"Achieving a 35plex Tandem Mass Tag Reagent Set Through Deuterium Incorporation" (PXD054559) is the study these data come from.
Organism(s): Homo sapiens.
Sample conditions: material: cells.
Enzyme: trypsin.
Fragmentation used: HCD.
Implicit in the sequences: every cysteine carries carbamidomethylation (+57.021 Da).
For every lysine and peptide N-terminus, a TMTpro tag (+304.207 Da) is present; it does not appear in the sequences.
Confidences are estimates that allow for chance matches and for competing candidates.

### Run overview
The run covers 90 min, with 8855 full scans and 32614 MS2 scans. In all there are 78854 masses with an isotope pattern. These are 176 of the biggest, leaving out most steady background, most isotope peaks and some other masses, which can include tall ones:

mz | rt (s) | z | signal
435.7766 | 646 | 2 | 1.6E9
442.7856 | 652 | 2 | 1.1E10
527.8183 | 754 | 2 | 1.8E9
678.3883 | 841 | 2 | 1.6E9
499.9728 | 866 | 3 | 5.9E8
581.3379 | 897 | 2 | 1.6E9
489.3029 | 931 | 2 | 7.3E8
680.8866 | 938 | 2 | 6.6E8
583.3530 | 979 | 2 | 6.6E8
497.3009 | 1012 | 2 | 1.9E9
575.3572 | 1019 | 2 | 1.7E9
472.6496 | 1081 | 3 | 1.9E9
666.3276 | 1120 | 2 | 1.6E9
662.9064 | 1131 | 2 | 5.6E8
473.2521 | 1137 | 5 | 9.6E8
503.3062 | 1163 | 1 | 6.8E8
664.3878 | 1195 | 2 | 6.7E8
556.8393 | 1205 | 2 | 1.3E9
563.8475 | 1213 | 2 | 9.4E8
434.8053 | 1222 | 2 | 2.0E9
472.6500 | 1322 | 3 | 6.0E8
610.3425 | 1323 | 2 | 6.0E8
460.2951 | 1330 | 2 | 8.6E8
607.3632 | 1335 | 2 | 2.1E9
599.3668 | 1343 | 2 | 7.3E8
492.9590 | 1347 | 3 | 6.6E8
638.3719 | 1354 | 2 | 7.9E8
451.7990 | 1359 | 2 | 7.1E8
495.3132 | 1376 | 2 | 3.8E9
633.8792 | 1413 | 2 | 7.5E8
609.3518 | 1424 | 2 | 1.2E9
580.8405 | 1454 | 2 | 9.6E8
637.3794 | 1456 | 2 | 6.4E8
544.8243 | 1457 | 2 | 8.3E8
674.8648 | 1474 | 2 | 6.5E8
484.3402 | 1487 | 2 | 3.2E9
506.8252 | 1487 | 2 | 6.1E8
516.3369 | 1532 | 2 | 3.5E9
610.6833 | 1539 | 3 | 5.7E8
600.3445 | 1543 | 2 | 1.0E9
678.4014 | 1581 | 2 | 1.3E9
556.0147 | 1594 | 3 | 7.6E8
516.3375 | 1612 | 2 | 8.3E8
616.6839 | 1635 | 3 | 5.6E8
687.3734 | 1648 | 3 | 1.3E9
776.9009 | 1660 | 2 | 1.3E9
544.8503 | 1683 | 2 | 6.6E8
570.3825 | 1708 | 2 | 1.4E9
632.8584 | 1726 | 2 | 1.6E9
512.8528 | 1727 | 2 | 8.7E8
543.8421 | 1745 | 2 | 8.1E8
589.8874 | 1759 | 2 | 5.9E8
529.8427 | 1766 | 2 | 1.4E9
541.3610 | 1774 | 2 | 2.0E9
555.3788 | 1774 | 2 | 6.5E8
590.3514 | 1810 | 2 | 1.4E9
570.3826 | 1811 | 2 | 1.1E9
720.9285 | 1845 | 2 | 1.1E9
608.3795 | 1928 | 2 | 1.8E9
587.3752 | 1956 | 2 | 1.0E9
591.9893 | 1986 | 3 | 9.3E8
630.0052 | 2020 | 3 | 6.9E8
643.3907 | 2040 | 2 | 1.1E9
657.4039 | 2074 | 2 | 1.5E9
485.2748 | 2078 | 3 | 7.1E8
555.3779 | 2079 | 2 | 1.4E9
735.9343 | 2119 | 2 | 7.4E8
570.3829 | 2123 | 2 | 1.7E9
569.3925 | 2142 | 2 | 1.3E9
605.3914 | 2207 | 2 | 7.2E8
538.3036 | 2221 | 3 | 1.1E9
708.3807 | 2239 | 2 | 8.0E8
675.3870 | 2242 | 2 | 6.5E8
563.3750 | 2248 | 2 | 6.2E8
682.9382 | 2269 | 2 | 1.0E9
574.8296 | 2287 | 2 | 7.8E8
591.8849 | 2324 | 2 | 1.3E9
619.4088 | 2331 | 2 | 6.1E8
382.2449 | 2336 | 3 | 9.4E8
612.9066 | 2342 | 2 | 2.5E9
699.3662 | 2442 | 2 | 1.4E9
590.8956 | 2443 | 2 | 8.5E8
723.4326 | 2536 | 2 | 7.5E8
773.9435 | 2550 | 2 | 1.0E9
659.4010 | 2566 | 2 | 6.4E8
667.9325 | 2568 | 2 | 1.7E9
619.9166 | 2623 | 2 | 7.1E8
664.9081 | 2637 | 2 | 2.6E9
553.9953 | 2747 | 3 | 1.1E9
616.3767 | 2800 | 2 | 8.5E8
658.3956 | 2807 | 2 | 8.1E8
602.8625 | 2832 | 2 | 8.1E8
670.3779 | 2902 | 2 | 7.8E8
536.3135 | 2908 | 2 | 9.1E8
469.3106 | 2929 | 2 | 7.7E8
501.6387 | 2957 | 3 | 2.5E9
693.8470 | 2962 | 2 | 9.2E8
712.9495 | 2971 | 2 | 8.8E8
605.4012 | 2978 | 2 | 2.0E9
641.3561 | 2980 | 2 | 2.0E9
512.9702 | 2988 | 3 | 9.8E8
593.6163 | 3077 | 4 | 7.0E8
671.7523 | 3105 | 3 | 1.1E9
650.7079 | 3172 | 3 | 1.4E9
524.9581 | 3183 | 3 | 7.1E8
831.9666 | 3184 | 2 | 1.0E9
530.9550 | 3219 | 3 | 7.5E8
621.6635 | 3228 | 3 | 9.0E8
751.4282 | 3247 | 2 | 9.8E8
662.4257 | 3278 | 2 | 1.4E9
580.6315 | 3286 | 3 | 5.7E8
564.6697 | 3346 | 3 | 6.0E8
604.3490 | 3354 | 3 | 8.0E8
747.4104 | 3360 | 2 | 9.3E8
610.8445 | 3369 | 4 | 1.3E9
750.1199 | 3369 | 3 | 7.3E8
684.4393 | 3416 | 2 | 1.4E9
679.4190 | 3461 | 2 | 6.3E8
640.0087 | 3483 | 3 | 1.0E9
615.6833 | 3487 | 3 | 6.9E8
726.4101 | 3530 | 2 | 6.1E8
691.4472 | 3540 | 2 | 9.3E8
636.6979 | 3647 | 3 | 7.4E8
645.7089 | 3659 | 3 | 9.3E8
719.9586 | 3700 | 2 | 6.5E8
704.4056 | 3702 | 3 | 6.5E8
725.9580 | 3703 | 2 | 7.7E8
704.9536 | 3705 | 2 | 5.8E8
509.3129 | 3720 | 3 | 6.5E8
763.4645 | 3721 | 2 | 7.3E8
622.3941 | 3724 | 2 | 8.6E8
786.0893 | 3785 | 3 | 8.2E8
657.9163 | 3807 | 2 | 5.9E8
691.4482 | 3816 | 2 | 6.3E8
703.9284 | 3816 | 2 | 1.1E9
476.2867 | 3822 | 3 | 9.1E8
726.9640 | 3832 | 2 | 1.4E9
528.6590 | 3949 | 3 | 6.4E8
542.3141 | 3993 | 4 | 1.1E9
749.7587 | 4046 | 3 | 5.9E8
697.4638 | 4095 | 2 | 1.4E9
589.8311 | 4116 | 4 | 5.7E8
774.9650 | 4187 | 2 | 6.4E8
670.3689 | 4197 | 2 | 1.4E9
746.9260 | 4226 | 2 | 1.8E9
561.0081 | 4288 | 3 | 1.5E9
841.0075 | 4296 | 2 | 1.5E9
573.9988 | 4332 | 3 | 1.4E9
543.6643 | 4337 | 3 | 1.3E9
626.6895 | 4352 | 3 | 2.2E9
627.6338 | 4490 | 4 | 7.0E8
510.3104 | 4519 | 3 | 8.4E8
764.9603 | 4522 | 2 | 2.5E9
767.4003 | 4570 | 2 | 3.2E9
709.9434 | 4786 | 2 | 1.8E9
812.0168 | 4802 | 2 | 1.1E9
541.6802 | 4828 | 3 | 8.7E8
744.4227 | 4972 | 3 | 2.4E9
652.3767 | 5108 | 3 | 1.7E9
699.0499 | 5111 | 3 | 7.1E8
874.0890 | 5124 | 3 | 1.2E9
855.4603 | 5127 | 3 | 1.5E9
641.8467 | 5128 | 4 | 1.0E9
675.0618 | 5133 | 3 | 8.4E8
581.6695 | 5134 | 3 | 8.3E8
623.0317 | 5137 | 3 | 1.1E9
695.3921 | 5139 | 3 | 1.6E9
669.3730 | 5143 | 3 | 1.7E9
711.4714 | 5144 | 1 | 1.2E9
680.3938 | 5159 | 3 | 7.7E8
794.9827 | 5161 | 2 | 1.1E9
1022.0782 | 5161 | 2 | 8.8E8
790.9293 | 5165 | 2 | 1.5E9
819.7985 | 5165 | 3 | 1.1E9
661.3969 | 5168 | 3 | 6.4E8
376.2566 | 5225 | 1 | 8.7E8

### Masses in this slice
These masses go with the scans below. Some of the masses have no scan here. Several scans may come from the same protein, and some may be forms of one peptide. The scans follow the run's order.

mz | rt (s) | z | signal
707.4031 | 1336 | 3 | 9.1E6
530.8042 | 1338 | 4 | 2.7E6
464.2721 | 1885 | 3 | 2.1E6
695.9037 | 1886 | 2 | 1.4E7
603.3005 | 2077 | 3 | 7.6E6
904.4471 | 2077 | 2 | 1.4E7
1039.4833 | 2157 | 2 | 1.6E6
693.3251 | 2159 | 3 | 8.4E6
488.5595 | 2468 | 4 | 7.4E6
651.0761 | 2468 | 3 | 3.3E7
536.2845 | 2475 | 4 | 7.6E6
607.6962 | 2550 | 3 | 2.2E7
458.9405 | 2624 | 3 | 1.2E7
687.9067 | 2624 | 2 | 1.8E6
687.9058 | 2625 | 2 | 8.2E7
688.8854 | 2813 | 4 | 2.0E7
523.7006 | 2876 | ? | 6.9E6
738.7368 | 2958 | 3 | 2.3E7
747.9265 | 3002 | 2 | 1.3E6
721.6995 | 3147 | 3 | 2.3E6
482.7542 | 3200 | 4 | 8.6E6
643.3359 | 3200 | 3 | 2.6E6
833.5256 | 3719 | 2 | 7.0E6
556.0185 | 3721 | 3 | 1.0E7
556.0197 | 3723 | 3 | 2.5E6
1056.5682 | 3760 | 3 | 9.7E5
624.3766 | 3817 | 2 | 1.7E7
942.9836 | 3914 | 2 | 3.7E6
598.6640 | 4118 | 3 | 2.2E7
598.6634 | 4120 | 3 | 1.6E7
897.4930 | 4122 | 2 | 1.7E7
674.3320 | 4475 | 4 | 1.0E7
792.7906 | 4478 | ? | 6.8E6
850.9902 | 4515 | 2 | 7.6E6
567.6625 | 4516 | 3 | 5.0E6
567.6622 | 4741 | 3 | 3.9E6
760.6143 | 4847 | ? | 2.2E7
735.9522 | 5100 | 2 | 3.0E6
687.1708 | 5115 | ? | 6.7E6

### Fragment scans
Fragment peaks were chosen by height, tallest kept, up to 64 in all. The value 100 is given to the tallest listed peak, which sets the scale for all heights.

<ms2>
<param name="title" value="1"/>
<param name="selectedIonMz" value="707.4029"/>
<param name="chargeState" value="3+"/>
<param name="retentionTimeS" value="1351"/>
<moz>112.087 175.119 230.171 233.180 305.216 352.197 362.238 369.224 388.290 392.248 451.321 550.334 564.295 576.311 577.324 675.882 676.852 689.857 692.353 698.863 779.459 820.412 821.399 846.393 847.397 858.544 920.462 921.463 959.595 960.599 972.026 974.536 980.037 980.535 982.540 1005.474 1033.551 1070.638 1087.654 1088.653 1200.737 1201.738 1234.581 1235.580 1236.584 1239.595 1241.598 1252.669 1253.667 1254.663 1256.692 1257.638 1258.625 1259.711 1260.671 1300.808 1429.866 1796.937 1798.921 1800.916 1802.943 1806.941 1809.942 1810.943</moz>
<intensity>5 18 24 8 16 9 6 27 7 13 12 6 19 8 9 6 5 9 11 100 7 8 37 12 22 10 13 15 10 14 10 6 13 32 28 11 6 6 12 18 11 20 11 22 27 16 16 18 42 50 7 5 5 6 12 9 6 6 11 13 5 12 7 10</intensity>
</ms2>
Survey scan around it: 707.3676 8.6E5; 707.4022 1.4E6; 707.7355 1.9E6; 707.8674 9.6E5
Peptide call: GSDQEVIQTGKPPR - very strong, 99%
From: Phosphoinositide 3-kinase regulatory subunit 4 (PIK3R4, Q99570)
Peaks accounted for: 112.087 = imm R-NH3, 175.119 = y1+, 305.216 = intact tag, 352.197 = y3-NH3+, 362.238 = b1+, 369.224 = y3+, 564.295 = b3+, 692.353 = b4+, 821.399 = b5+, 858.544 = y5+, 920.462 = b6+, 959.595 = y6+, 1033.551 = b7+, 1087.654 = y7+, 1200.737 = y8+

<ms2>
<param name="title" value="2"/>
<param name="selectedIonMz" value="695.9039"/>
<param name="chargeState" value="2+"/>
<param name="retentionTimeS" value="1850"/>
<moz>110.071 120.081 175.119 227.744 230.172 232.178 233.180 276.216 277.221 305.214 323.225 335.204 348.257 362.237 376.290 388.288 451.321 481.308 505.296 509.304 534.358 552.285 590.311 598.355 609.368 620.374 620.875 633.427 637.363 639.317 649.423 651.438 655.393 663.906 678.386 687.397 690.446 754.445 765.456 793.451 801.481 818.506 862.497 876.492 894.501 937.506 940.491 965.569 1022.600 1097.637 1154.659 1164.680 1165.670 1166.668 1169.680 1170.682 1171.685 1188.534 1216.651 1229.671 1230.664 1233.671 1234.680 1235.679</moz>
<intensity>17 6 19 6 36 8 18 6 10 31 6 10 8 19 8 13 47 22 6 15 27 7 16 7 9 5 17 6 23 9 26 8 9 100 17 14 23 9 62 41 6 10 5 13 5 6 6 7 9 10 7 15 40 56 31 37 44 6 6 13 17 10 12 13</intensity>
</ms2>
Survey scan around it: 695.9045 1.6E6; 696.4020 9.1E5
Peptide call: GFQGVM[Oxidation]K - strong, 95%
From: Large ribosomal subunit protein uL3m (MRPL3, P09001)
Peaks accounted for: 120.081 = imm F, 305.214 = intact tag, 362.237 = b1+, 451.321 = y1+, 481.308 = a2+, 509.304 = b2+, 534.358 = y2-CH4SO+, 598.355 = y2+, 609.368 = a3+, 633.427 = y3-CH4SO+, 637.363 = b3+, 663.906 = precursor-CH4SO++, 687.397 = precursor-NH3++, 690.446 = y4-CH4SO+, 754.445 = y4+, 765.456 = a5+, 793.451 = b5+, 818.506 = y5-CH4SO+, 876.492 = b6-CH4SO+, 940.491 = b6+, 965.569 = y6-CH4SO+

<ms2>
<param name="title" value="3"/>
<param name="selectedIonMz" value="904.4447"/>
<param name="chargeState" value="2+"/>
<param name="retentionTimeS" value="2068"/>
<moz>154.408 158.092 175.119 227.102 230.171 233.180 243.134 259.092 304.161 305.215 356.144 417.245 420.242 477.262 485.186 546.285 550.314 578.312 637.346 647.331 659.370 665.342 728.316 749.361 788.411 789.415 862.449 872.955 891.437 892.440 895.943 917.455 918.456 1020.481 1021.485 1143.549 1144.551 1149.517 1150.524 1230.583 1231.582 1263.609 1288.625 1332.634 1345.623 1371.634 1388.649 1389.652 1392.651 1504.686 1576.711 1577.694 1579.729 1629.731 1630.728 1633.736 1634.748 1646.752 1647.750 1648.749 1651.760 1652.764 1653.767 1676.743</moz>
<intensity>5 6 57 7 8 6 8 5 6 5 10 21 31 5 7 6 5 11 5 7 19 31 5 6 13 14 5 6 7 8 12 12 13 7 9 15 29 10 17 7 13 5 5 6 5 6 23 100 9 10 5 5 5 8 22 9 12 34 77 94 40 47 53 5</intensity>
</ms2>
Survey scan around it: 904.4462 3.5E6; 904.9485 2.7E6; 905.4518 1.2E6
Peptide call: DGTSPEEEIEIER - very strong, 99%
From: ESF1 homolog (ESF1, Q9H501)
Peaks accounted for: 158.092 = y1-NH3+, 175.119 = y1+, 304.161 = y2+, 305.215 = intact tag, 356.144 = int PEE, 417.245 = y3+, 420.242 = b1+, 477.262 = b2+, 485.186 = int PEEE, 546.285 = y4+, 550.314 = a3+, 578.312 = b3+, 637.346 = a4+, 647.331 = b4-H2O+, 659.370 = y5+, 665.342 = b4+, 788.411 = y6+, 891.437 = b6+, 892.440 = b6+ M+1, 917.455 = y7+, 918.456 = y7+ M+1, 1020.481 = b7+, 1021.485 = b7+ M+1, 1143.549 = y9+, 1149.517 = b8+, 1230.583 = y10+, 1371.634 = y12-NH3+, 1388.649 = y12+

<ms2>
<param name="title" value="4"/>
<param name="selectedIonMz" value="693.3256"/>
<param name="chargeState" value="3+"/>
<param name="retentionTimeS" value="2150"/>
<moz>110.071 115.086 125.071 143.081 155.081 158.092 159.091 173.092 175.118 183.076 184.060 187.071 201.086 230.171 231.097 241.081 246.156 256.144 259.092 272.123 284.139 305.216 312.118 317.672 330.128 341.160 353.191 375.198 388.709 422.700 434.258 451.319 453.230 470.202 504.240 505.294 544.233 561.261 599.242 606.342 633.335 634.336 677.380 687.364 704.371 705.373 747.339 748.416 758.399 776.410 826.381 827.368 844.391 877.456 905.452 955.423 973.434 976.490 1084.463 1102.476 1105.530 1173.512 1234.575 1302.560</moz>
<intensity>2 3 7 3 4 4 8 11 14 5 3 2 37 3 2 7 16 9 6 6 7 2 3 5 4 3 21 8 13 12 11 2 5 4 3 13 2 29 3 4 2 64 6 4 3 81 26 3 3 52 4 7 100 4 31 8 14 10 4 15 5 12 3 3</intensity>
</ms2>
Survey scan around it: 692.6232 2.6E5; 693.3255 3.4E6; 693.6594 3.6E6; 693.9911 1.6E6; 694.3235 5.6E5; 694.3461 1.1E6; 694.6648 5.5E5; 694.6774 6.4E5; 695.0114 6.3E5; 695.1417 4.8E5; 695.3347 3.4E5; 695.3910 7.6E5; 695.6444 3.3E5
Peptide call: EAEAAEAEEPWGEEAR - very strong, 99%
From: Menin (MEN1, O00255)
Peaks accounted for: 115.086 = int AA-CO, 143.081 = int AA, 158.092 = y1-NH3+, 159.091 = imm W, 173.092 = int AE-CO, 175.118 = y1+, 183.076 = int AE-H2O, 187.071 = int GE, 201.086 = int AE, 231.097 = int EE-CO, 241.081 = int EE-H2O, 246.156 = y2+, 256.144 = int PW-CO, 259.092 = int EE, 272.123 = int AEA, 284.139 = int PW, 305.216 = intact tag, 312.118 = int EAE-H2O, 330.128 = int EAE, 341.160 = int PWG, 375.198 = y3+, 422.700 = y7++, 434.258 = b1+, 470.202 = int EPWG, 504.240 = y4+, 505.294 = b2+, 544.233 = y5-NH3+, 561.261 = y5+, 599.242 = int PWGEE, 606.342 = a3+, 634.336 = b3+, 677.380 = a4+, 687.364 = b4-H2O+, 705.373 = b4+, 747.339 = y6+, 748.416 = a5+, 758.399 = b5-H2O+, 776.410 = b5+, 826.381 = y7-H2O+, 827.368 = y7-NH3+, 844.391 = y7+, 877.456 = a6+, 905.452 = b6+, 955.423 = y8-H2O+, 973.434 = y8+, 976.490 = b7+, 1084.463 = y9-H2O+, 1102.476 = y9+, 1105.530 = b8+, 1173.512 = y10+, 1234.575 = b9+, 1302.560 = y11+

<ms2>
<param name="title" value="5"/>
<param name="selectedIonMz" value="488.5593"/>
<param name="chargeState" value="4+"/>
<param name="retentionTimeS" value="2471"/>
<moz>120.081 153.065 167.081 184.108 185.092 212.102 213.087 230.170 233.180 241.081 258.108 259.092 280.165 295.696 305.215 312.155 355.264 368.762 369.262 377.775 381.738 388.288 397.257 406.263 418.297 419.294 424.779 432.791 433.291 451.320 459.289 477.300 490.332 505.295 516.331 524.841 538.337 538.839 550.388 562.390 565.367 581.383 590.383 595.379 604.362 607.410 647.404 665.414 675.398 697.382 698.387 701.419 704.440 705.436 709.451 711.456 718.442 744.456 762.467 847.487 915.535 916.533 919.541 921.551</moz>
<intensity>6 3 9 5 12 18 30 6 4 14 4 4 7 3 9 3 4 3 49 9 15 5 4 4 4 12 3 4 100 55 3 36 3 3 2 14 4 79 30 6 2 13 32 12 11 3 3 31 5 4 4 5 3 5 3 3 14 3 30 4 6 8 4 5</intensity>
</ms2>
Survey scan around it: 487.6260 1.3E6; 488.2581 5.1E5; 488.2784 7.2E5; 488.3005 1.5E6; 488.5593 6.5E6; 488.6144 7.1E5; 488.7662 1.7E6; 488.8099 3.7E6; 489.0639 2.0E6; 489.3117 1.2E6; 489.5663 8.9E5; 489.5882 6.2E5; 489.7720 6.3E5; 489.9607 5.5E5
Peptide call: KQPNLPDVK - very strong, 99%
From: ATPase family gene 2 protein homolog A (AFG2A, Q8NB90)
Peaks accounted for: 184.108 = int PN-CO, 185.092 = int PD-CO, 212.102 = int PN, 213.087 = int PD, 305.215 = intact tag, 312.155 = int PDV, 369.262 = b1++, 381.738 = y4++, 424.779 = b2-NH3++, 433.291 = b2++, 451.320 = y1+, 538.839 = b4++, 550.388 = y2+, 595.379 = b5++, 647.404 = y3-H2O+, 665.414 = y3+, 701.419 = b7++, 744.456 = y4-H2O+, 762.467 = y4+

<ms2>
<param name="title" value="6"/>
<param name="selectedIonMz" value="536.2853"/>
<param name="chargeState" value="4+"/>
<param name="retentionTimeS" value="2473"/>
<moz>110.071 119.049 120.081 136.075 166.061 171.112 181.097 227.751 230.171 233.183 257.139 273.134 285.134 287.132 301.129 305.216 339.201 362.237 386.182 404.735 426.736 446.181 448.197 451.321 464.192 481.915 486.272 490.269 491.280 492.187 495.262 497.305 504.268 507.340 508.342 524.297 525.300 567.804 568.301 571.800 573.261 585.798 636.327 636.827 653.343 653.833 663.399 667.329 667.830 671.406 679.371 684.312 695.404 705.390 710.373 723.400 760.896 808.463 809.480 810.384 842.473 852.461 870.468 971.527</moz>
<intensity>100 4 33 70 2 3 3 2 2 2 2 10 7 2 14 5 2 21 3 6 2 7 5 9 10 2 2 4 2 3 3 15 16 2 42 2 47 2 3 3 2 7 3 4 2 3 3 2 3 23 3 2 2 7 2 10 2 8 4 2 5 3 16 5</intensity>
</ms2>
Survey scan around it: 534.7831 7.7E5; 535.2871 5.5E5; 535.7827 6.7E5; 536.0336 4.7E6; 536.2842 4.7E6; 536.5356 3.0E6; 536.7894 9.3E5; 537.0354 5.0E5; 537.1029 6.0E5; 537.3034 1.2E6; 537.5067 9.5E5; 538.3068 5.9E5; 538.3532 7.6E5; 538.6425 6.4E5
Peptide call: GYPTFHYYHYGK isolated at M+1 - very strong, 99%
From: Protein disulfide-isomerase A5 (PDIA5, Q14554)
Peaks accounted for: 110.071 = imm H, 120.081 = imm F, 136.075 = imm Y, 257.139 = int FH-CO, 273.134 = int HY-CO, 285.134 = int FH, 301.129 = int HY, 305.216 = intact tag, 362.237 = b1+, 386.182 = int TFH, 404.735 = y4++, 448.197 = int FHY, 451.321 = y1+, 464.192 = int HYY, 486.272 = y5++, 495.262 = b6-H2O++, 497.305 = a2+, 504.268 = b6++, 508.342 = y2+, 525.300 = b2+, 567.804 = y6++, 568.301 = y6++ M+1, 585.798 = b7++, 636.327 = y7++, 636.827 = y7++ M+1, 667.329 = b8++, 667.830 = b8++ M+1, 671.406 = y3+, 695.404 = a4+, 705.390 = b4-H2O+, 723.400 = b4+, 808.463 = y4+, 842.473 = a5+, 852.461 = b5-H2O+, 870.468 = b5+, 971.527 = y5+

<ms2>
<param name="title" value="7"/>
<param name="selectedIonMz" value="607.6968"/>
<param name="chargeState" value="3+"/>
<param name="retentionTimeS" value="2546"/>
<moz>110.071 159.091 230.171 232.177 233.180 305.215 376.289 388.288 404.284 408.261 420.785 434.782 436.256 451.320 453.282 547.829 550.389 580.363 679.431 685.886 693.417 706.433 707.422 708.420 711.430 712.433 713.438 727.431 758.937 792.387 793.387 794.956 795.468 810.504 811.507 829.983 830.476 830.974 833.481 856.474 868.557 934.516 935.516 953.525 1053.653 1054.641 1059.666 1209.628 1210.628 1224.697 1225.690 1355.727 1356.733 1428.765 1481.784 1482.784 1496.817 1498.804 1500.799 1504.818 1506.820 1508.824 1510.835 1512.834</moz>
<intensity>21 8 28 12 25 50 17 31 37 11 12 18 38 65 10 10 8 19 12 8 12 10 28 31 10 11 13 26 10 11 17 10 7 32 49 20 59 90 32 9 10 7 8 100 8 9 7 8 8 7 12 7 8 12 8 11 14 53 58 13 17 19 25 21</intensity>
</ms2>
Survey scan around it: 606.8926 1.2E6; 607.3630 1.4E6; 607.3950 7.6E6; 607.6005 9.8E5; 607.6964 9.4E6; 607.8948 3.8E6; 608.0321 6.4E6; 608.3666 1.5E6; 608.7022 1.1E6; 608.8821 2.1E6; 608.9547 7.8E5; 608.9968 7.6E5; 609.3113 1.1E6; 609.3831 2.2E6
Peptide call: MKPEFEK - very strong, 99%
From: Protein disulfide-isomerase A5 (PDIA5, Q14554)
Peaks accounted for: 305.215 = intact tag, 408.261 = a1+, 434.782 = b2++, 436.256 = b1+, 451.320 = y1+, 547.829 = b4++, 580.363 = y2+, 685.886 = b6++, 693.417 = y6++, 727.431 = y3+, 856.474 = y4+, 868.557 = b2+, 935.516 = y5-H2O+, 953.525 = y5+, 1224.697 = b5-NH3+

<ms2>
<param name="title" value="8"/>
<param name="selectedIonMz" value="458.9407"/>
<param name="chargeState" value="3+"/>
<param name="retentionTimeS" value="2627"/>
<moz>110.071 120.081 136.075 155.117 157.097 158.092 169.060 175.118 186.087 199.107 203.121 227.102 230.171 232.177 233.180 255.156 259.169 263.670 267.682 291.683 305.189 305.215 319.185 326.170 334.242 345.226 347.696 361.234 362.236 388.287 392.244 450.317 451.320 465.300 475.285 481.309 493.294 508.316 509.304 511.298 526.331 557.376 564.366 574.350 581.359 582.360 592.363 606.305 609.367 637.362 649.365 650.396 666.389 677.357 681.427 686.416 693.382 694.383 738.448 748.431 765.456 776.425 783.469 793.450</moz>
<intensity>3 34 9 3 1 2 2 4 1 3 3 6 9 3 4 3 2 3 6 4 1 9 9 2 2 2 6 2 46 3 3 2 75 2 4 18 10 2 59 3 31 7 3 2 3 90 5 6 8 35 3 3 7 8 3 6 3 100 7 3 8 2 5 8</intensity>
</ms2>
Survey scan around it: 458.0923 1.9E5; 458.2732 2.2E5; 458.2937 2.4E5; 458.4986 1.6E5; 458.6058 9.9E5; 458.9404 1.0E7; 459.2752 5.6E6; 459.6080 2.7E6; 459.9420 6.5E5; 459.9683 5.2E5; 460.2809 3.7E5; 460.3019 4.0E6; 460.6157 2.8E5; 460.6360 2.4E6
Relative to scan 2, this peptide measures about 15.99 Da lighter. Recurring here: that scan's b1+, b2+, b3+, b5+ and y1+. Shifted by that mass: scan 2's y2+ to 582.360, y4+ to 738.448.
Peptide call: GFQGVMK - very strong, 99%
From: Large ribosomal subunit protein uL3m (MRPL3, P09001)
Peaks accounted for: 120.081 = imm F, 157.097 = int GV, 158.092 = int QG-CO, 186.087 = int QG, 291.683 = y2++, 305.215 = intact tag, 334.242 = a1+, 362.236 = b1+, 451.320 = y1+, 481.309 = a2+, 509.304 = b2+, 582.360 = y2+, 609.367 = a3+, 637.362 = b3+, 666.389 = a4+, 677.357 = b4-NH3+, 681.427 = y3+, 694.383 = b4+, 738.448 = y4+, 765.456 = a5+, 776.425 = b5-NH3+, 793.450 = b5+

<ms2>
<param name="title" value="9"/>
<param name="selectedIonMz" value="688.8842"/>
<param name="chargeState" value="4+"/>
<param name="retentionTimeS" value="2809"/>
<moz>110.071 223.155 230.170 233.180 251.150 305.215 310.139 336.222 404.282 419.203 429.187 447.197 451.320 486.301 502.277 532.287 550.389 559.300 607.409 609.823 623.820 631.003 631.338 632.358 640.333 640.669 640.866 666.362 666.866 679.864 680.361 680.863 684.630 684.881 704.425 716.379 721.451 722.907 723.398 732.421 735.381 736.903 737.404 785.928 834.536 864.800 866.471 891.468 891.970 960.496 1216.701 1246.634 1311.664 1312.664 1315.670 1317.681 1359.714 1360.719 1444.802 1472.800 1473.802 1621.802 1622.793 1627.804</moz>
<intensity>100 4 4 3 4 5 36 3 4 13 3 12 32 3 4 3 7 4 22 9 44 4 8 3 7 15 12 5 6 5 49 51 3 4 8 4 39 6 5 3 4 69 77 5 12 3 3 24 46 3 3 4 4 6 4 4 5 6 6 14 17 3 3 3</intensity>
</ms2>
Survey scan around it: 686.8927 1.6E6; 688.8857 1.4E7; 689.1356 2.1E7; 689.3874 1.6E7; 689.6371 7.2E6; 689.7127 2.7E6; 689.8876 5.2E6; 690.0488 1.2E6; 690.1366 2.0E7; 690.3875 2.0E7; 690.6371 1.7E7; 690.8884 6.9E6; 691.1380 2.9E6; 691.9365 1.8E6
Peptide call: VANREENEILPPDHLNGVK - very strong, 99%
From: 45 kDa calcium-binding protein (SDF4, Q9BRK5)
Peaks accounted for: 110.071 = imm H, 223.155 = int HL-CO, 251.150 = int HL, 305.215 = intact tag, 310.139 = int PPD, 404.282 = b1+, 447.197 = int PPDH, 451.320 = y1+, 486.301 = y6++, 502.277 = b6++, 550.389 = y2+, 559.300 = b7++, 607.409 = y3+, 623.820 = b8++, 632.358 = y9-NH3++, 640.333 = b14+++, 640.669 = b14+++ M+1, 640.866 = y9++, 680.361 = b9++, 680.863 = b9++ M+1, 684.630 = precursor-NH3++++, 684.881 = precursor-NH3++++ M+1, 704.425 = y4-NH3+, 721.451 = y4+, 736.903 = b10++, 737.404 = b10++ M+1, 834.536 = y5+, 891.468 = b13++, 891.970 = b13++ M+1, 1246.634 = b8+, 1359.714 = b9+, 1360.719 = b9+ M+1, 1444.802 = a10+, 1472.800 = b10+, 1473.802 = b10+ M+1

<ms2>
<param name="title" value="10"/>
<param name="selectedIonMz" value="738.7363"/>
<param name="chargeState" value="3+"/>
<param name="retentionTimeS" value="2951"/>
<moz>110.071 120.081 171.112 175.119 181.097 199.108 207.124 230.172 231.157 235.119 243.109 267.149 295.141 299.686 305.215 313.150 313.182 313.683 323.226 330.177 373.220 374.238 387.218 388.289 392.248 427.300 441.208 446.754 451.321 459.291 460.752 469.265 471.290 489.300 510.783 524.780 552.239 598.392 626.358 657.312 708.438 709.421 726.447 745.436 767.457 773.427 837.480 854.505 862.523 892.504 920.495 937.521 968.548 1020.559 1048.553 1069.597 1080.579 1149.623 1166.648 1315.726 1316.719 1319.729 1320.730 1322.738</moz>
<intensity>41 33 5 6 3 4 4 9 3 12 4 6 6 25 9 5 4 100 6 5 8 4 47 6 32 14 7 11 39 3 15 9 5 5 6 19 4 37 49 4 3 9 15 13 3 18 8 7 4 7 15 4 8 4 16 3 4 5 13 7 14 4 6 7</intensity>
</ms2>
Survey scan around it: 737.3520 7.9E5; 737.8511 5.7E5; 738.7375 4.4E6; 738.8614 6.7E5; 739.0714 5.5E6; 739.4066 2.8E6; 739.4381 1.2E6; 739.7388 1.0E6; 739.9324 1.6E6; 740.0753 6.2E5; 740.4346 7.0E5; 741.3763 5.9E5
Peptide call: SPHFFQPTNQQFK - very strong, 99%
From: THO complex subunit 1 (THOC1, Q96FV9)
Peaks accounted for: 110.071 = imm H, 120.081 = imm F, 171.112 = int PT-CO, 181.097 = int PT-H2O, 199.108 = int PT, 207.124 = int PH-CO, 235.119 = int PH, 243.109 = int NQ, 295.141 = int PTN-H2O, 305.215 = intact tag, 313.150 = int PTN, 313.683 = b3++, 387.218 = b4++, 392.248 = b1+, 441.208 = int QPTN, 451.321 = y1+, 460.752 = b5++, 471.290 = b2-H2O+, 489.300 = b2+, 524.780 = b6++, 598.392 = y2+, 626.358 = b3+, 657.312 = int PHFFQ, 708.438 = y3-H2O+, 709.421 = y3-NH3+, 726.447 = y3+, 745.436 = a4+, 773.427 = b4+, 837.480 = y4-NH3+, 854.505 = y4+, 892.504 = a5+, 920.495 = b5+, 968.548 = y5+, 1020.559 = a6+, 1048.553 = b6+, 1069.597 = y6+, 1149.623 = y7-NH3+, 1166.648 = y7+

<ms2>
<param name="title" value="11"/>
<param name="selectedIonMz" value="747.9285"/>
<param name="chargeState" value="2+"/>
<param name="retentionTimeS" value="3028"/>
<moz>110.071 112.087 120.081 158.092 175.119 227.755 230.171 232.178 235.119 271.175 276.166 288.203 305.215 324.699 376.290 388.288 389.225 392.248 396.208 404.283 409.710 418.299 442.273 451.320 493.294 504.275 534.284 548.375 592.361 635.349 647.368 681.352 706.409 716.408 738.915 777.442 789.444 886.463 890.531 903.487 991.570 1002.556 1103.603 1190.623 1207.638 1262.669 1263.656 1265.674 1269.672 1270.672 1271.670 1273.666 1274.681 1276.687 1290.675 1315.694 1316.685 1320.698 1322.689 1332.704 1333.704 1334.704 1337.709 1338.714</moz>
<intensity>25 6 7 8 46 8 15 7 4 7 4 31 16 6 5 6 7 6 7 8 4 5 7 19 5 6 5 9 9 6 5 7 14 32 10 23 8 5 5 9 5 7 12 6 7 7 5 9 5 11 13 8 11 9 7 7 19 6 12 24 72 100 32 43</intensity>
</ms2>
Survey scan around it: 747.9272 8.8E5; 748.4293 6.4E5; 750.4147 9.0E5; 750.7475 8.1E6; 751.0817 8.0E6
Peptide call: STVNALTSELR - very strong, 99%
From: Rootletin (CROCC, Q5TZA2)
Peaks accounted for: 112.087 = imm R-NH3, 158.092 = y1-NH3+, 175.119 = y1+, 271.175 = y2-NH3+, 288.203 = y2+, 305.215 = intact tag, 392.248 = b1+, 493.294 = b2+, 504.275 = y4+, 592.361 = b3+, 706.409 = b4+, 738.915 = precursor-H2O++, 777.442 = b5+, 789.444 = y7+, 886.463 = y8-NH3+, 890.531 = b6+, 903.487 = y8+, 991.570 = b7+, 1002.556 = y9+, 1103.603 = y10+, 1190.623 = b9-NH3+, 1207.638 = b9+

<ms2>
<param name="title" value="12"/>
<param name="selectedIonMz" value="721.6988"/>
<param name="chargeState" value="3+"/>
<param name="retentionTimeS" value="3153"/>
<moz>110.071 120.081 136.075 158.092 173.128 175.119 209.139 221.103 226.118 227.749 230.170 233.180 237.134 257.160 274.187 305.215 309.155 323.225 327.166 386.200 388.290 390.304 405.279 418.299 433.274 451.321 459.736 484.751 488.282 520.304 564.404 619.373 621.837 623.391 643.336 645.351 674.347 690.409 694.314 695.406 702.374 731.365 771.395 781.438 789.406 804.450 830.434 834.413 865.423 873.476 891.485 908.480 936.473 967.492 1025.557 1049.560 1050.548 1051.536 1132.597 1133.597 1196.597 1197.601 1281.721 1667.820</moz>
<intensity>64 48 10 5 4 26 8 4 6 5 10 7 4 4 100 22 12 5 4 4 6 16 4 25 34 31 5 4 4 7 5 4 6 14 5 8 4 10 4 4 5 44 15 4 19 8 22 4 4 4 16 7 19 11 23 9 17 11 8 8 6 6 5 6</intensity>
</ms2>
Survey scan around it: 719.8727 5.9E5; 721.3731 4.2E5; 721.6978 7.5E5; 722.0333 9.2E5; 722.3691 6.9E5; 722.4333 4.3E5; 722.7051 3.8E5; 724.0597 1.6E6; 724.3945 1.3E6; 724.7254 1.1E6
Peptide call: QPDGSFLM[Oxidation]HVGGEVDVR - very strong, 99%
From: Protein farnesyltransferase subunit beta (FNTB, P49356)
Peaks accounted for: 110.071 = imm H, 120.081 = imm F, 158.092 = y1-NH3+, 175.119 = y1+, 209.139 = int HV-CO, 237.134 = int HV, 257.160 = y2-NH3+, 274.187 = y2+, 305.215 = intact tag, 405.279 = a1+, 433.274 = b1+, 488.282 = y4+, 645.351 = b3+, 674.347 = y6+, 702.374 = b4+, 731.365 = y7+, 771.395 = b5-H2O+, 789.406 = b5+, 830.434 = y8+, 908.480 = a6+, 936.473 = b6+, 967.492 = y9+, 1049.560 = b7+, 1132.597 = b8-CH4SO+, 1133.597 = b8-CH4SO+ M+1, 1196.597 = b8+, 1197.601 = b8+ M+1

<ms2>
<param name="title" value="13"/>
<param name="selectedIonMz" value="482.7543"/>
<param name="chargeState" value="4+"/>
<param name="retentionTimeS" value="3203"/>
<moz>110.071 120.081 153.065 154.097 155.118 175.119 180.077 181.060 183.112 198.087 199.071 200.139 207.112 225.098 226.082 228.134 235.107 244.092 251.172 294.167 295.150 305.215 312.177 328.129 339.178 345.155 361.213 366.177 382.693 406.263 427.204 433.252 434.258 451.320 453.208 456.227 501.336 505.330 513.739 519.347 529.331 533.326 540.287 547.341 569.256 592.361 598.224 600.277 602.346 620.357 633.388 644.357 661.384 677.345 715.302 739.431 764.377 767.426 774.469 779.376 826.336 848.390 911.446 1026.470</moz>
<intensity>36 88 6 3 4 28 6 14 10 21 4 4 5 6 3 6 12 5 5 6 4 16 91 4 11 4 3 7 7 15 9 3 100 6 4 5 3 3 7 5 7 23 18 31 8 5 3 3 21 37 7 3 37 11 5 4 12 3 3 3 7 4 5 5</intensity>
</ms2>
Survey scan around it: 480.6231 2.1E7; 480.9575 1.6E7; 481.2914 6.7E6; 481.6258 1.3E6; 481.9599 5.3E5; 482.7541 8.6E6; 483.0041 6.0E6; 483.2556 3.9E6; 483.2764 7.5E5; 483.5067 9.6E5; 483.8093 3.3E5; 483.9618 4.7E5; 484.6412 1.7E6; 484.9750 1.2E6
Peptide call: ELNLQDFSHLDHR - very strong, 99%
From: F-actin-uncapping protein LRRC16A (CARMIL1, Q5VZK9)
Peaks accounted for: 110.071 = imm H, 120.081 = imm F, 175.119 = y1+, 200.139 = int LN-CO, 207.112 = int FS-CO, 225.098 = int SH, 228.134 = int LN, 235.107 = int FS, 244.092 = int QD, 294.167 = y2-H2O+, 295.150 = y2-NH3+, 305.215 = intact tag, 312.177 = y2+, 339.178 = y5++, 366.177 = int HLD, 382.693 = y6++, 406.263 = a1+, 427.204 = y3+, 434.258 = b1+, 453.208 = int SHLD, 456.227 = y7++, 513.739 = y8++, 519.347 = a2+, 529.331 = b2-H2O+, 540.287 = y4+, 547.341 = b2+, 569.256 = y9-NH3++, 633.388 = a3+, 644.357 = b3-NH3+, 661.384 = b3+, 677.345 = y5+, 764.377 = y6+, 774.469 = b4+, 911.446 = y7+, 1026.470 = y8+

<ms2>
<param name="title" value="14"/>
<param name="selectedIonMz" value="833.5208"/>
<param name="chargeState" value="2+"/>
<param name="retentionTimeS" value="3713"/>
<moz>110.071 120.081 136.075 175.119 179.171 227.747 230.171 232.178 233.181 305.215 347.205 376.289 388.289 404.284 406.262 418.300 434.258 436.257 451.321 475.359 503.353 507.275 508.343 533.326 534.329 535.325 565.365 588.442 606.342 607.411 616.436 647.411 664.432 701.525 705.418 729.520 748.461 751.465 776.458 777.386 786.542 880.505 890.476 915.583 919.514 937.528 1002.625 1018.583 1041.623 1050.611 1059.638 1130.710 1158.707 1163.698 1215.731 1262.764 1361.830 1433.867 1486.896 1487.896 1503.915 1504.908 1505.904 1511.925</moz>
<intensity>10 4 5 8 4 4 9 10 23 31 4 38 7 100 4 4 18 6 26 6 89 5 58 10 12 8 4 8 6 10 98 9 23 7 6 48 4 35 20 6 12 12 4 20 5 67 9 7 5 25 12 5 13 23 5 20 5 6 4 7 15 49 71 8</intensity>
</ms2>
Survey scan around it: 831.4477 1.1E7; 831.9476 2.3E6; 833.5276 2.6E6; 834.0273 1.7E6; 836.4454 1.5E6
Peptide call: VVLIGESGVGK - very strong, 99%
From: Ras-related protein Rab-25 (RAB25, P57735)
Peaks accounted for: 305.215 = intact tag, 376.289 = a1+, 404.284 = b1+, 451.321 = y1+, 475.359 = a2+, 503.353 = b2+, 508.343 = y2+, 588.442 = a3+, 607.411 = y3+, 616.436 = b3+, 647.411 = y4-NH3+, 664.432 = y4+, 701.525 = a4+, 729.520 = b4+, 751.465 = y5+, 786.542 = b5+, 880.505 = y6+, 915.583 = b6+, 919.514 = y7-H2O+, 937.528 = y7+, 1002.625 = b7+, 1041.623 = b8-H2O+, 1050.611 = y8+, 1059.638 = b8+, 1130.710 = a9+, 1158.707 = b9+, 1163.698 = y9+, 1215.731 = b10+, 1262.764 = y10+

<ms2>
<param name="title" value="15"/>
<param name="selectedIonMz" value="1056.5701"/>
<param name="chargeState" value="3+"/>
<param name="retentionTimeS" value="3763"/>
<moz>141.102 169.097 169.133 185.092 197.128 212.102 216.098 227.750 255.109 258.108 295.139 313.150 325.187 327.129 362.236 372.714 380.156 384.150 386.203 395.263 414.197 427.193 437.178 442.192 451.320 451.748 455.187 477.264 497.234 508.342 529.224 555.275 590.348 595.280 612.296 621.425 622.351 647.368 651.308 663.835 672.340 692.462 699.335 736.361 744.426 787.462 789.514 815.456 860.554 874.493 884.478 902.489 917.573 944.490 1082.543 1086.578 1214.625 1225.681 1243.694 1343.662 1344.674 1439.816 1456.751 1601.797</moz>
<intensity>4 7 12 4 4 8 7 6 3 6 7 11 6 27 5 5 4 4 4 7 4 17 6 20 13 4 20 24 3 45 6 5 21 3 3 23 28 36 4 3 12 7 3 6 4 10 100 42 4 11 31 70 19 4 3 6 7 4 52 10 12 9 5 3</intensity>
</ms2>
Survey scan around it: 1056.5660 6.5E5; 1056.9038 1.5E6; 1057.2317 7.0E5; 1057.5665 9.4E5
Peptide call: GDLGPASPSQELGSQPVPGGDGAPALGK - very strong, 99%
From: Taperin (TPRN, Q4KMQ1)
Peaks accounted for: 141.102 = int PA-CO, 169.097 = int PA, 169.133 = int PV-CO, 185.092 = int SP, 197.128 = int PV, 212.102 = int PGG, 216.098 = int SQ, 258.108 = int QE, 295.139 = int PSQ-H2O, 313.150 = int PSQ, 325.187 = int QPV, 327.129 = int PGGD, 362.236 = b1+, 384.150 = int PGGDG, 386.203 = int LGSQ, 395.263 = y5++, 442.192 = int PSQE, 451.320 = y1+, 455.187 = int PGGDGA, 477.264 = b2+, 508.342 = y2+, 555.275 = int PSQEL, 590.348 = b3+, 612.296 = int PSQELG, 621.425 = y3+, 622.351 = y11++, 647.368 = b4+, 692.462 = y4+, 744.426 = b5+, 787.462 = a6+, 789.514 = y5+, 815.456 = b6+, 860.554 = y6+, 874.493 = a7+, 884.478 = b7-H2O+, 902.489 = b7+, 917.573 = y7+, 1086.578 = b9+, 1214.625 = b10+, 1225.681 = y11-H2O+, 1243.694 = y11+, 1439.816 = y13+, 1456.751 = b12+

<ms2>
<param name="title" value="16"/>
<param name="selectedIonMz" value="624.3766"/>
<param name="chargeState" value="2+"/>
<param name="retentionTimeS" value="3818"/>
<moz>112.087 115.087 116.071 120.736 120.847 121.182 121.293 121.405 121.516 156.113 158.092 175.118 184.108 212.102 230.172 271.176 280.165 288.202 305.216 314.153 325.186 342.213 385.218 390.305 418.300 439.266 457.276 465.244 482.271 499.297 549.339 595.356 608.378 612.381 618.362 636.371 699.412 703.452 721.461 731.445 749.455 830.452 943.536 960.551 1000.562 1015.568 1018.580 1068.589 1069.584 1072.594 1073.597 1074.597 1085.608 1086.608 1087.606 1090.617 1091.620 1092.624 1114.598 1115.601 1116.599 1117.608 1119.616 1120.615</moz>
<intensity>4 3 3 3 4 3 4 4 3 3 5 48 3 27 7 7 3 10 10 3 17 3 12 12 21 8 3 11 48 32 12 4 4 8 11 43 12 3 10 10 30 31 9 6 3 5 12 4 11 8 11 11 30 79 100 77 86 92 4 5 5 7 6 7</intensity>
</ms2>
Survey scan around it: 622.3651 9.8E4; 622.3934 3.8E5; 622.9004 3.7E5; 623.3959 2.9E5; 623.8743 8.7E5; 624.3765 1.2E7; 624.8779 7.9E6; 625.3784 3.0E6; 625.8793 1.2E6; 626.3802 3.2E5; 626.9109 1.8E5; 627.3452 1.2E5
Peptide call: IMSIPNLR - very strong, 99%
From: Dynactin subunit 4 (DCTN4, Q9UJW0)
Peaks accounted for: 112.087 = imm R-NH3, 158.092 = y1-NH3+, 175.118 = y1+, 271.176 = y2-NH3+, 288.202 = y2+, 305.216 = intact tag, 325.186 = int IPN, 385.218 = y3-NH3+, 390.305 = a1+, 418.300 = b1+, 482.271 = y4-NH3+, 499.297 = y4+, 549.339 = b2+, 595.356 = y5-NH3+, 608.378 = a3+, 612.381 = y5+, 618.362 = b3-H2O+, 636.371 = b3+, 699.412 = y6+, 721.461 = a4+, 731.445 = b4-H2O+, 749.455 = b4+, 830.452 = y7+, 960.551 = b6+

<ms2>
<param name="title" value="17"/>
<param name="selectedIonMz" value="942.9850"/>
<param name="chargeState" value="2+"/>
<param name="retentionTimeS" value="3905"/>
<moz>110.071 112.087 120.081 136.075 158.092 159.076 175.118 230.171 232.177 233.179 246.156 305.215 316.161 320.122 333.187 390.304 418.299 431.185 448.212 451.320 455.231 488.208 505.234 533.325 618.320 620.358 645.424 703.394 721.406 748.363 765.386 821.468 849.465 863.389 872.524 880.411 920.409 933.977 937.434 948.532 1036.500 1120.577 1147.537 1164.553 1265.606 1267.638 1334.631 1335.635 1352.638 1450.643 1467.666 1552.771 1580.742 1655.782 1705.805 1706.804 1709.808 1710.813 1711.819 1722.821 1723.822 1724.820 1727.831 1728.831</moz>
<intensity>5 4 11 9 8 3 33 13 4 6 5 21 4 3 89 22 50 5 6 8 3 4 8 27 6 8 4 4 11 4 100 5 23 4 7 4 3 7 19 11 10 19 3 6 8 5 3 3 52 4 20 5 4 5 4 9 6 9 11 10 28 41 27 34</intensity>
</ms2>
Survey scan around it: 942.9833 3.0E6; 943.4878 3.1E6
Peptide call: LDSTQVGDFLGDSAR - very strong, 99%
From: Brefeldin A-inhibited guanine nucleotide-exchange protein 2 (ARFGEF2, Q9Y6D5)
Peaks accounted for: 112.087 = imm R-NH3, 120.081 = imm F, 158.092 = y1-NH3+, 159.076 = int SA, 175.118 = y1+, 246.156 = y2+, 305.215 = intact tag, 316.161 = y3-NH3+, 320.122 = int GDF, 333.187 = y3+, 390.304 = a1+, 418.299 = b1+, 431.185 = y4-NH3+, 448.212 = y4+, 488.208 = y5-NH3+, 505.234 = y5+, 533.325 = b2+, 618.320 = y6+, 620.358 = b3+, 703.394 = b4-H2O+, 721.406 = b4+, 748.363 = y7-NH3+, 765.386 = y7+, 821.468 = a5+, 849.465 = b5+, 863.389 = y8-NH3+, 880.411 = y8+, 920.409 = y9-NH3+, 933.977 = precursor-H2O++, 937.434 = y9+, 948.532 = b6+, 1036.500 = y10+, 1120.577 = b8+, 1147.537 = y11-NH3+, 1164.553 = y11+, 1265.606 = y12+, 1267.638 = b9+, 1334.631 = y13-H2O+, 1335.635 = y13-H2O+ M+1, 1352.638 = y13+, 1450.643 = y14-NH3+, 1467.666 = y14+, 1552.771 = b12+

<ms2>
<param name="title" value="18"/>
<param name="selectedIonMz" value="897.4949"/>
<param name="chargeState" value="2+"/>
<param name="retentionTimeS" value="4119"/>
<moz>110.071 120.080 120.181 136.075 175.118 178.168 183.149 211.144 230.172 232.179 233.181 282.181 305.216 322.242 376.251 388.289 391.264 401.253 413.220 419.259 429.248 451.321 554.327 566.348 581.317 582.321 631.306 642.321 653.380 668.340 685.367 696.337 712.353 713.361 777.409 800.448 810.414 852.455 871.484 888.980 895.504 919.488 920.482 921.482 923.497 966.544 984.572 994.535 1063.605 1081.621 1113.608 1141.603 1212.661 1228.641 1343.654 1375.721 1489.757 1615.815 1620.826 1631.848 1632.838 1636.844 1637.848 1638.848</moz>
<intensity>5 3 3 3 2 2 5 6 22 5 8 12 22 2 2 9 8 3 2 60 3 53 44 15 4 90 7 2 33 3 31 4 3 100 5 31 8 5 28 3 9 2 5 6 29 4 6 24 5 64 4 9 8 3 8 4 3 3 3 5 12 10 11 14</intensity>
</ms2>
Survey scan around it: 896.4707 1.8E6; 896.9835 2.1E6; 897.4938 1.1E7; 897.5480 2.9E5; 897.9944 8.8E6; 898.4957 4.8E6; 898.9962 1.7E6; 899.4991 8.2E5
Peptide call: NYMPLAFSDK - very strong, 99%
From: Dynactin subunit 4 (DCTN4, Q9UJW0)
Peaks accounted for: 120.080 = imm F, 136.075 = imm Y, 183.149 = int PL-CO, 211.144 = int PL, 282.181 = int PLA, 305.216 = intact tag, 391.264 = a1+, 413.220 = int MPLA, 419.259 = b1+, 429.248 = int PLAF, 451.321 = y1+, 554.327 = a2+, 566.348 = y2+, 582.321 = b2+, 631.306 = int PLAFSD, 653.380 = y3+, 685.367 = a3+, 696.337 = b3-NH3+, 713.361 = b3+, 800.448 = y4+, 810.414 = b4+, 871.484 = y5+, 888.980 = precursor-NH3++, 895.504 = a5+, 923.497 = b5+, 966.544 = a6+, 984.572 = y6+, 994.535 = b6+, 1063.605 = y7-H2O+, 1081.621 = y7+, 1113.608 = a7+, 1141.603 = b7+, 1212.661 = y8+, 1228.641 = b8+, 1343.654 = b9+, 1375.721 = y9+

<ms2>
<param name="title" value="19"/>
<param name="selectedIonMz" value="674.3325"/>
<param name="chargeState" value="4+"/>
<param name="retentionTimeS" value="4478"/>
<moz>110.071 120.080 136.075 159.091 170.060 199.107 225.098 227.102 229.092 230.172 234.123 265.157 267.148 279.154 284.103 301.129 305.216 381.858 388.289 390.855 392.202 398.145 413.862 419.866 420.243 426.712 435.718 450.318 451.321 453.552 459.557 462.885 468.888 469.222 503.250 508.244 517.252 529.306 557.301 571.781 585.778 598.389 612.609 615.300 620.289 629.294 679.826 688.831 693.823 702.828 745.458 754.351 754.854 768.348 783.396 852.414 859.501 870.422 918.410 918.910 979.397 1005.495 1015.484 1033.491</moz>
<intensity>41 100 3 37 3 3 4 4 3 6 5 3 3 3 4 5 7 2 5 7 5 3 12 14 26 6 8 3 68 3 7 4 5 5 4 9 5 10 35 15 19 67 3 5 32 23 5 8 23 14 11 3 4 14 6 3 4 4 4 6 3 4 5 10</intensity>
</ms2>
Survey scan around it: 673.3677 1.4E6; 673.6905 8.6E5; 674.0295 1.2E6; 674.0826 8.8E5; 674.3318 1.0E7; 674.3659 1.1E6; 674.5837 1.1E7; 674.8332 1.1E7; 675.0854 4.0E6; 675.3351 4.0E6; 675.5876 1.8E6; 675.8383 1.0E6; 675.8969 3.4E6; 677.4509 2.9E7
Peptide call: DHPESYHSFMWNNFFK - very strong, 99%
From: Glucosamine-6-phosphate deaminase 1 (GNPDA1, P46926)
Peaks accounted for: 110.071 = imm H, 120.080 = imm F, 136.075 = imm Y, 159.091 = imm W, 199.107 = int PE-CO, 225.098 = int HS, 227.102 = int PE, 229.092 = int NN, 279.154 = b2++, 301.129 = int YH, 305.216 = intact tag, 390.855 = b7+++, 392.202 = b4++, 419.866 = b8+++, 420.243 = b1+, 426.712 = b5-H2O++, 435.718 = b5++, 451.321 = y1+, 468.888 = b9+++, 469.222 = b9+++ M+1, 508.244 = b6-H2O++, 517.252 = b6++, 529.306 = a2+, 557.301 = b2+, 585.778 = b7++, 598.389 = y2+, 612.609 = b12+++, 620.289 = b8-H2O++, 629.294 = b8++, 693.823 = b9-H2O++, 702.828 = b9++, 745.458 = y3+, 768.348 = b10++, 783.396 = b4+, 852.414 = b5-H2O+, 859.501 = y4+, 870.422 = b5+, 918.410 = b12++, 918.910 = b12++ M+1, 1005.495 = a6+, 1015.484 = b6-H2O+, 1033.491 = b6+

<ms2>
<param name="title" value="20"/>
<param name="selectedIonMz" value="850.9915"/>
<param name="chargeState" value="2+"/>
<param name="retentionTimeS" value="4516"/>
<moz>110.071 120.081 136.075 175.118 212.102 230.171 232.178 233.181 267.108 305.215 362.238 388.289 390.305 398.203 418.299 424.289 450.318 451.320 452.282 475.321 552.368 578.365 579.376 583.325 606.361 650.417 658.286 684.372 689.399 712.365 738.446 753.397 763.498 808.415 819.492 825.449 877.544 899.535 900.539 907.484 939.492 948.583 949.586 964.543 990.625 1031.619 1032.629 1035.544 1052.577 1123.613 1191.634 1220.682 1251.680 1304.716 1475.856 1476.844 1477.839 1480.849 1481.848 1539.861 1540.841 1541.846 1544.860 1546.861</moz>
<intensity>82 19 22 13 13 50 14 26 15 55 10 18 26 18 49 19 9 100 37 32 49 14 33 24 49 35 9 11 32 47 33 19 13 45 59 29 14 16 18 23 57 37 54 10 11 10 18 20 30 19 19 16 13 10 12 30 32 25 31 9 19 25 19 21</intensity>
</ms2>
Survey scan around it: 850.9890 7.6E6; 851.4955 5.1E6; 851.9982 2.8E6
Peptide call: LGMM[Oxidation]PLWTK - very strong, 98%
From: Large ribosomal subunit protein uL3m (MRPL3, P09001)
Peaks accounted for: 305.215 = intact tag, 390.305 = a1+, 418.299 = b1+, 451.320 = y1+, 475.321 = b2+, 552.368 = y2+, 578.365 = a3+, 606.361 = b3+, 689.399 = b4-CH4SO+, 738.446 = y3+, 753.397 = b4+, 899.535 = b6-CH4SO+, 900.539 = b6-CH4SO+ M+1, 948.583 = y5+, 1031.619 = y6-CH4SO+

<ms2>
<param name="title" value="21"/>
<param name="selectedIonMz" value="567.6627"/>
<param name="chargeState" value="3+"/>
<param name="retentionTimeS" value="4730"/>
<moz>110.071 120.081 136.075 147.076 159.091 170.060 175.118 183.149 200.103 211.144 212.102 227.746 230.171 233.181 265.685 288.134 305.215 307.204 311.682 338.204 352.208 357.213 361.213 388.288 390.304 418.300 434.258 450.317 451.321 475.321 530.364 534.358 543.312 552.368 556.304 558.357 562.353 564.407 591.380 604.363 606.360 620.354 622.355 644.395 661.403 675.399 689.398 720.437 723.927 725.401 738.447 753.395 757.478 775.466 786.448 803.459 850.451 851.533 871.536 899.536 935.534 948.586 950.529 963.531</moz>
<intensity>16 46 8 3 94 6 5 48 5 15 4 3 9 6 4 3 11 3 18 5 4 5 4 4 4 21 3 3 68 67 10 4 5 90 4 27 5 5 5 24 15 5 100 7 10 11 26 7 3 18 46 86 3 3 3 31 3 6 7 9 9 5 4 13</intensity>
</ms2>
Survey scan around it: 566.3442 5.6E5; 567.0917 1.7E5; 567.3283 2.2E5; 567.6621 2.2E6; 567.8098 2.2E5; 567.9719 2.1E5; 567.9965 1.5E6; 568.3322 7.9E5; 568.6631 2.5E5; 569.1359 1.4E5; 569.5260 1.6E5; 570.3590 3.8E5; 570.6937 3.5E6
The same neutral mass as scan 20, at another charge, but 4 min later. A modification may sit on another residue here, which would move the fragments between the two sites. The peaks in common include that scan's b1+, b2+, b4+, y1+, y2+, y3+ and y5+.
Peptide call: LGM[Oxidation]MPLWTK - strong, 95%
From: Large ribosomal subunit protein uL3m (MRPL3, P09001)
Peaks accounted for: 159.091 = imm W, 183.149 = int PL-CO, 211.144 = int PL, 288.134 = int WT, 305.215 = intact tag, 361.213 = y3-NH3++, 390.304 = a1+, 418.300 = b1+, 451.321 = y1+, 475.321 = b2+, 534.358 = y2-H2O+, 552.368 = y2+, 558.357 = b3-CH4SO+, 622.355 = b3+, 689.398 = b4-CH4SO+, 720.437 = y3-H2O+, 725.401 = a4+, 738.447 = y3+, 753.395 = b4+, 786.448 = b5-CH4SO+, 850.451 = b5+, 851.533 = y4+, 899.536 = b6-CH4SO+, 935.534 = a6+, 948.586 = y5+, 963.531 = b6+

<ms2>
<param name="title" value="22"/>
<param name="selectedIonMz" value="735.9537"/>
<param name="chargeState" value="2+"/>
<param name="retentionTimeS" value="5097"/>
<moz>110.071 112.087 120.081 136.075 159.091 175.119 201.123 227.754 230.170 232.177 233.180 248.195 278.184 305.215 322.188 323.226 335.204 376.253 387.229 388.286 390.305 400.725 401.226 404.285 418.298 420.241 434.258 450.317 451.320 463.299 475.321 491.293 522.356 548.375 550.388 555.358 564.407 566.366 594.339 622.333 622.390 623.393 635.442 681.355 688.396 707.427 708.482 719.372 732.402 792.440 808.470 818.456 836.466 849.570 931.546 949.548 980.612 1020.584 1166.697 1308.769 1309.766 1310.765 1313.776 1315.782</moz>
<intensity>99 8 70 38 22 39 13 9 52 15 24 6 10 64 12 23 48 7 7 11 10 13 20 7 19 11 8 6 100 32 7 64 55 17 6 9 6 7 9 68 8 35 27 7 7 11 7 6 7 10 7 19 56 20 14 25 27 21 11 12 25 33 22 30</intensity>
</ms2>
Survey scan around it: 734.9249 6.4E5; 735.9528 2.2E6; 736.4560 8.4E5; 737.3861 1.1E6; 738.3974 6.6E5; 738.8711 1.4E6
Peptide call: WMLTLAK - strong, 90%
From: 2',3'-cyclic-nucleotide 3'-phosphodiesterase (CNP, P09543)
Peaks accounted for: 159.091 = imm W, 305.215 = intact tag, 451.320 = y1+, 463.299 = a1+, 491.293 = b1+, 522.356 = y2+, 594.339 = a2+, 622.333 = b2+, 635.442 = y3+, 707.427 = a3+, 808.470 = a4+, 818.456 = b4-H2O+, 836.466 = b4+, 849.570 = y5+, 931.546 = b5-H2O+, 949.548 = b5+, 980.612 = y6+, 1020.584 = b6+

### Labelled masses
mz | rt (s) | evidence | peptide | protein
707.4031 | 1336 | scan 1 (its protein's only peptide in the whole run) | GSDQEVIQTGKPPR | PIK3R4 (rests on one peptide)
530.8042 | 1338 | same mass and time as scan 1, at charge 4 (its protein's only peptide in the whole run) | GSDQEVIQTGKPPR | PIK3R4 (rests on one peptide)
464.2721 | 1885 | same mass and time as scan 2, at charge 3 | GFQGVM[Oxidation]K | MRPL3
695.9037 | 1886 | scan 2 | GFQGVM[Oxidation]K | MRPL3
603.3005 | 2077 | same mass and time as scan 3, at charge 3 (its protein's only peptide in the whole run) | DGTSPEEEIEIER | ESF1 (rests on one peptide)
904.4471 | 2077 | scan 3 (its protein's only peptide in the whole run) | DGTSPEEEIEIER | ESF1 (rests on one peptide)
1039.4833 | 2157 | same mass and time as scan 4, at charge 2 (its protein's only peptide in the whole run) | EAEAAEAEEPWGEEAR | MEN1 (rests on one peptide)
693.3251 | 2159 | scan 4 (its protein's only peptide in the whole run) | EAEAAEAEEPWGEEAR | MEN1 (rests on one peptide)
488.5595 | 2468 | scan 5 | KQPNLPDVK | AFG2A
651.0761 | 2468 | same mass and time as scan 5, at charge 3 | KQPNLPDVK | AFG2A
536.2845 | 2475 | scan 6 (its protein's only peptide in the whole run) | GYPTFHYYHYGK isolated at M+1 | PDIA5 (rests on one peptide)
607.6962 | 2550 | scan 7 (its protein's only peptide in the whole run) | MKPEFEK | PDIA5 (rests on one peptide)
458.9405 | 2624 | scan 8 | GFQGVMK | MRPL3
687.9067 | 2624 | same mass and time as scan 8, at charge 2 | GFQGVMK | MRPL3
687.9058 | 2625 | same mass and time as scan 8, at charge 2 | GFQGVMK | MRPL3
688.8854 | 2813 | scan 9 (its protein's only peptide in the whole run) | VANREENEILPPDHLNGVK | SDF4 (rests on one peptide)
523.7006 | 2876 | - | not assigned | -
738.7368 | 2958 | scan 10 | SPHFFQPTNQQFK | THOC1
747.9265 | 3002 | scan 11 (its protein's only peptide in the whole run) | STVNALTSELR | CROCC (rests on one peptide)
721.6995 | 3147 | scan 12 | QPDGSFLM[Oxidation]HVGGEVDVR | FNTB
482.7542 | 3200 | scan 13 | ELNLQDFSHLDHR | CARMIL1
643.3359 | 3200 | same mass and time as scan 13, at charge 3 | ELNLQDFSHLDHR | CARMIL1
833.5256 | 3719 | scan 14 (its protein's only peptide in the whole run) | VVLIGESGVGK | RAB25 (rests on one peptide)
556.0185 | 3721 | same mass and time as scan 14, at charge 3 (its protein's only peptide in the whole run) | VVLIGESGVGK | RAB25 (rests on one peptide)
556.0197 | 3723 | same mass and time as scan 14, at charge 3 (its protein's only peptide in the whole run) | VVLIGESGVGK | RAB25 (rests on one peptide)
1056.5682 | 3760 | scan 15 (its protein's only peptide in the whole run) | GDLGPASPSQELGSQPVPGGDGAPALGK | TPRN (rests on one peptide)
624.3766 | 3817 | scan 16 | IMSIPNLR | DCTN4
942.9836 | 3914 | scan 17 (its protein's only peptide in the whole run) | LDSTQVGDFLGDSAR | ARFGEF2 (rests on one peptide)
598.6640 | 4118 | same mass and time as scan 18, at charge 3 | NYMPLAFSDK | DCTN4
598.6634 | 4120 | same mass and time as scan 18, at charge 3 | NYMPLAFSDK | DCTN4
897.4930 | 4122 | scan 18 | NYMPLAFSDK | DCTN4
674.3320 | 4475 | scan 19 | DHPESYHSFMWNNFFK | GNPDA1
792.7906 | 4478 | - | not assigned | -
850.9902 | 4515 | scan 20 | LGMM[Oxidation]PLWTK | MRPL3
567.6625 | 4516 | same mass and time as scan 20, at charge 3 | LGMM[Oxidation]PLWTK | MRPL3
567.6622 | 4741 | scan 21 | LGM[Oxidation]MPLWTK | MRPL3
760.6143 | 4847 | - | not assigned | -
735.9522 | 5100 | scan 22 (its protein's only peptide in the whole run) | WMLTLAK | CNP (rests on one peptide)
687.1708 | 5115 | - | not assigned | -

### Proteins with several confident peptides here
- Scans 2, 8, 20 and 21: 2 peptides of Large ribosomal subunit protein uL3m (MRPL3, P09001). These scans cover residues 104-112 and 214-220 of its 348 residues.
- Scans 6 and 7: 2 peptides of Protein disulfide-isomerase A5 (PDIA5, Q14554). These scans cover residues 311-317 and 472-483 of its 519 residues.
- Scans 16 and 18: 2 peptides of Dynactin subunit 4 (DCTN4, Q9UJW0). These scans cover residues 172-181 and 311-318 of its 460 residues.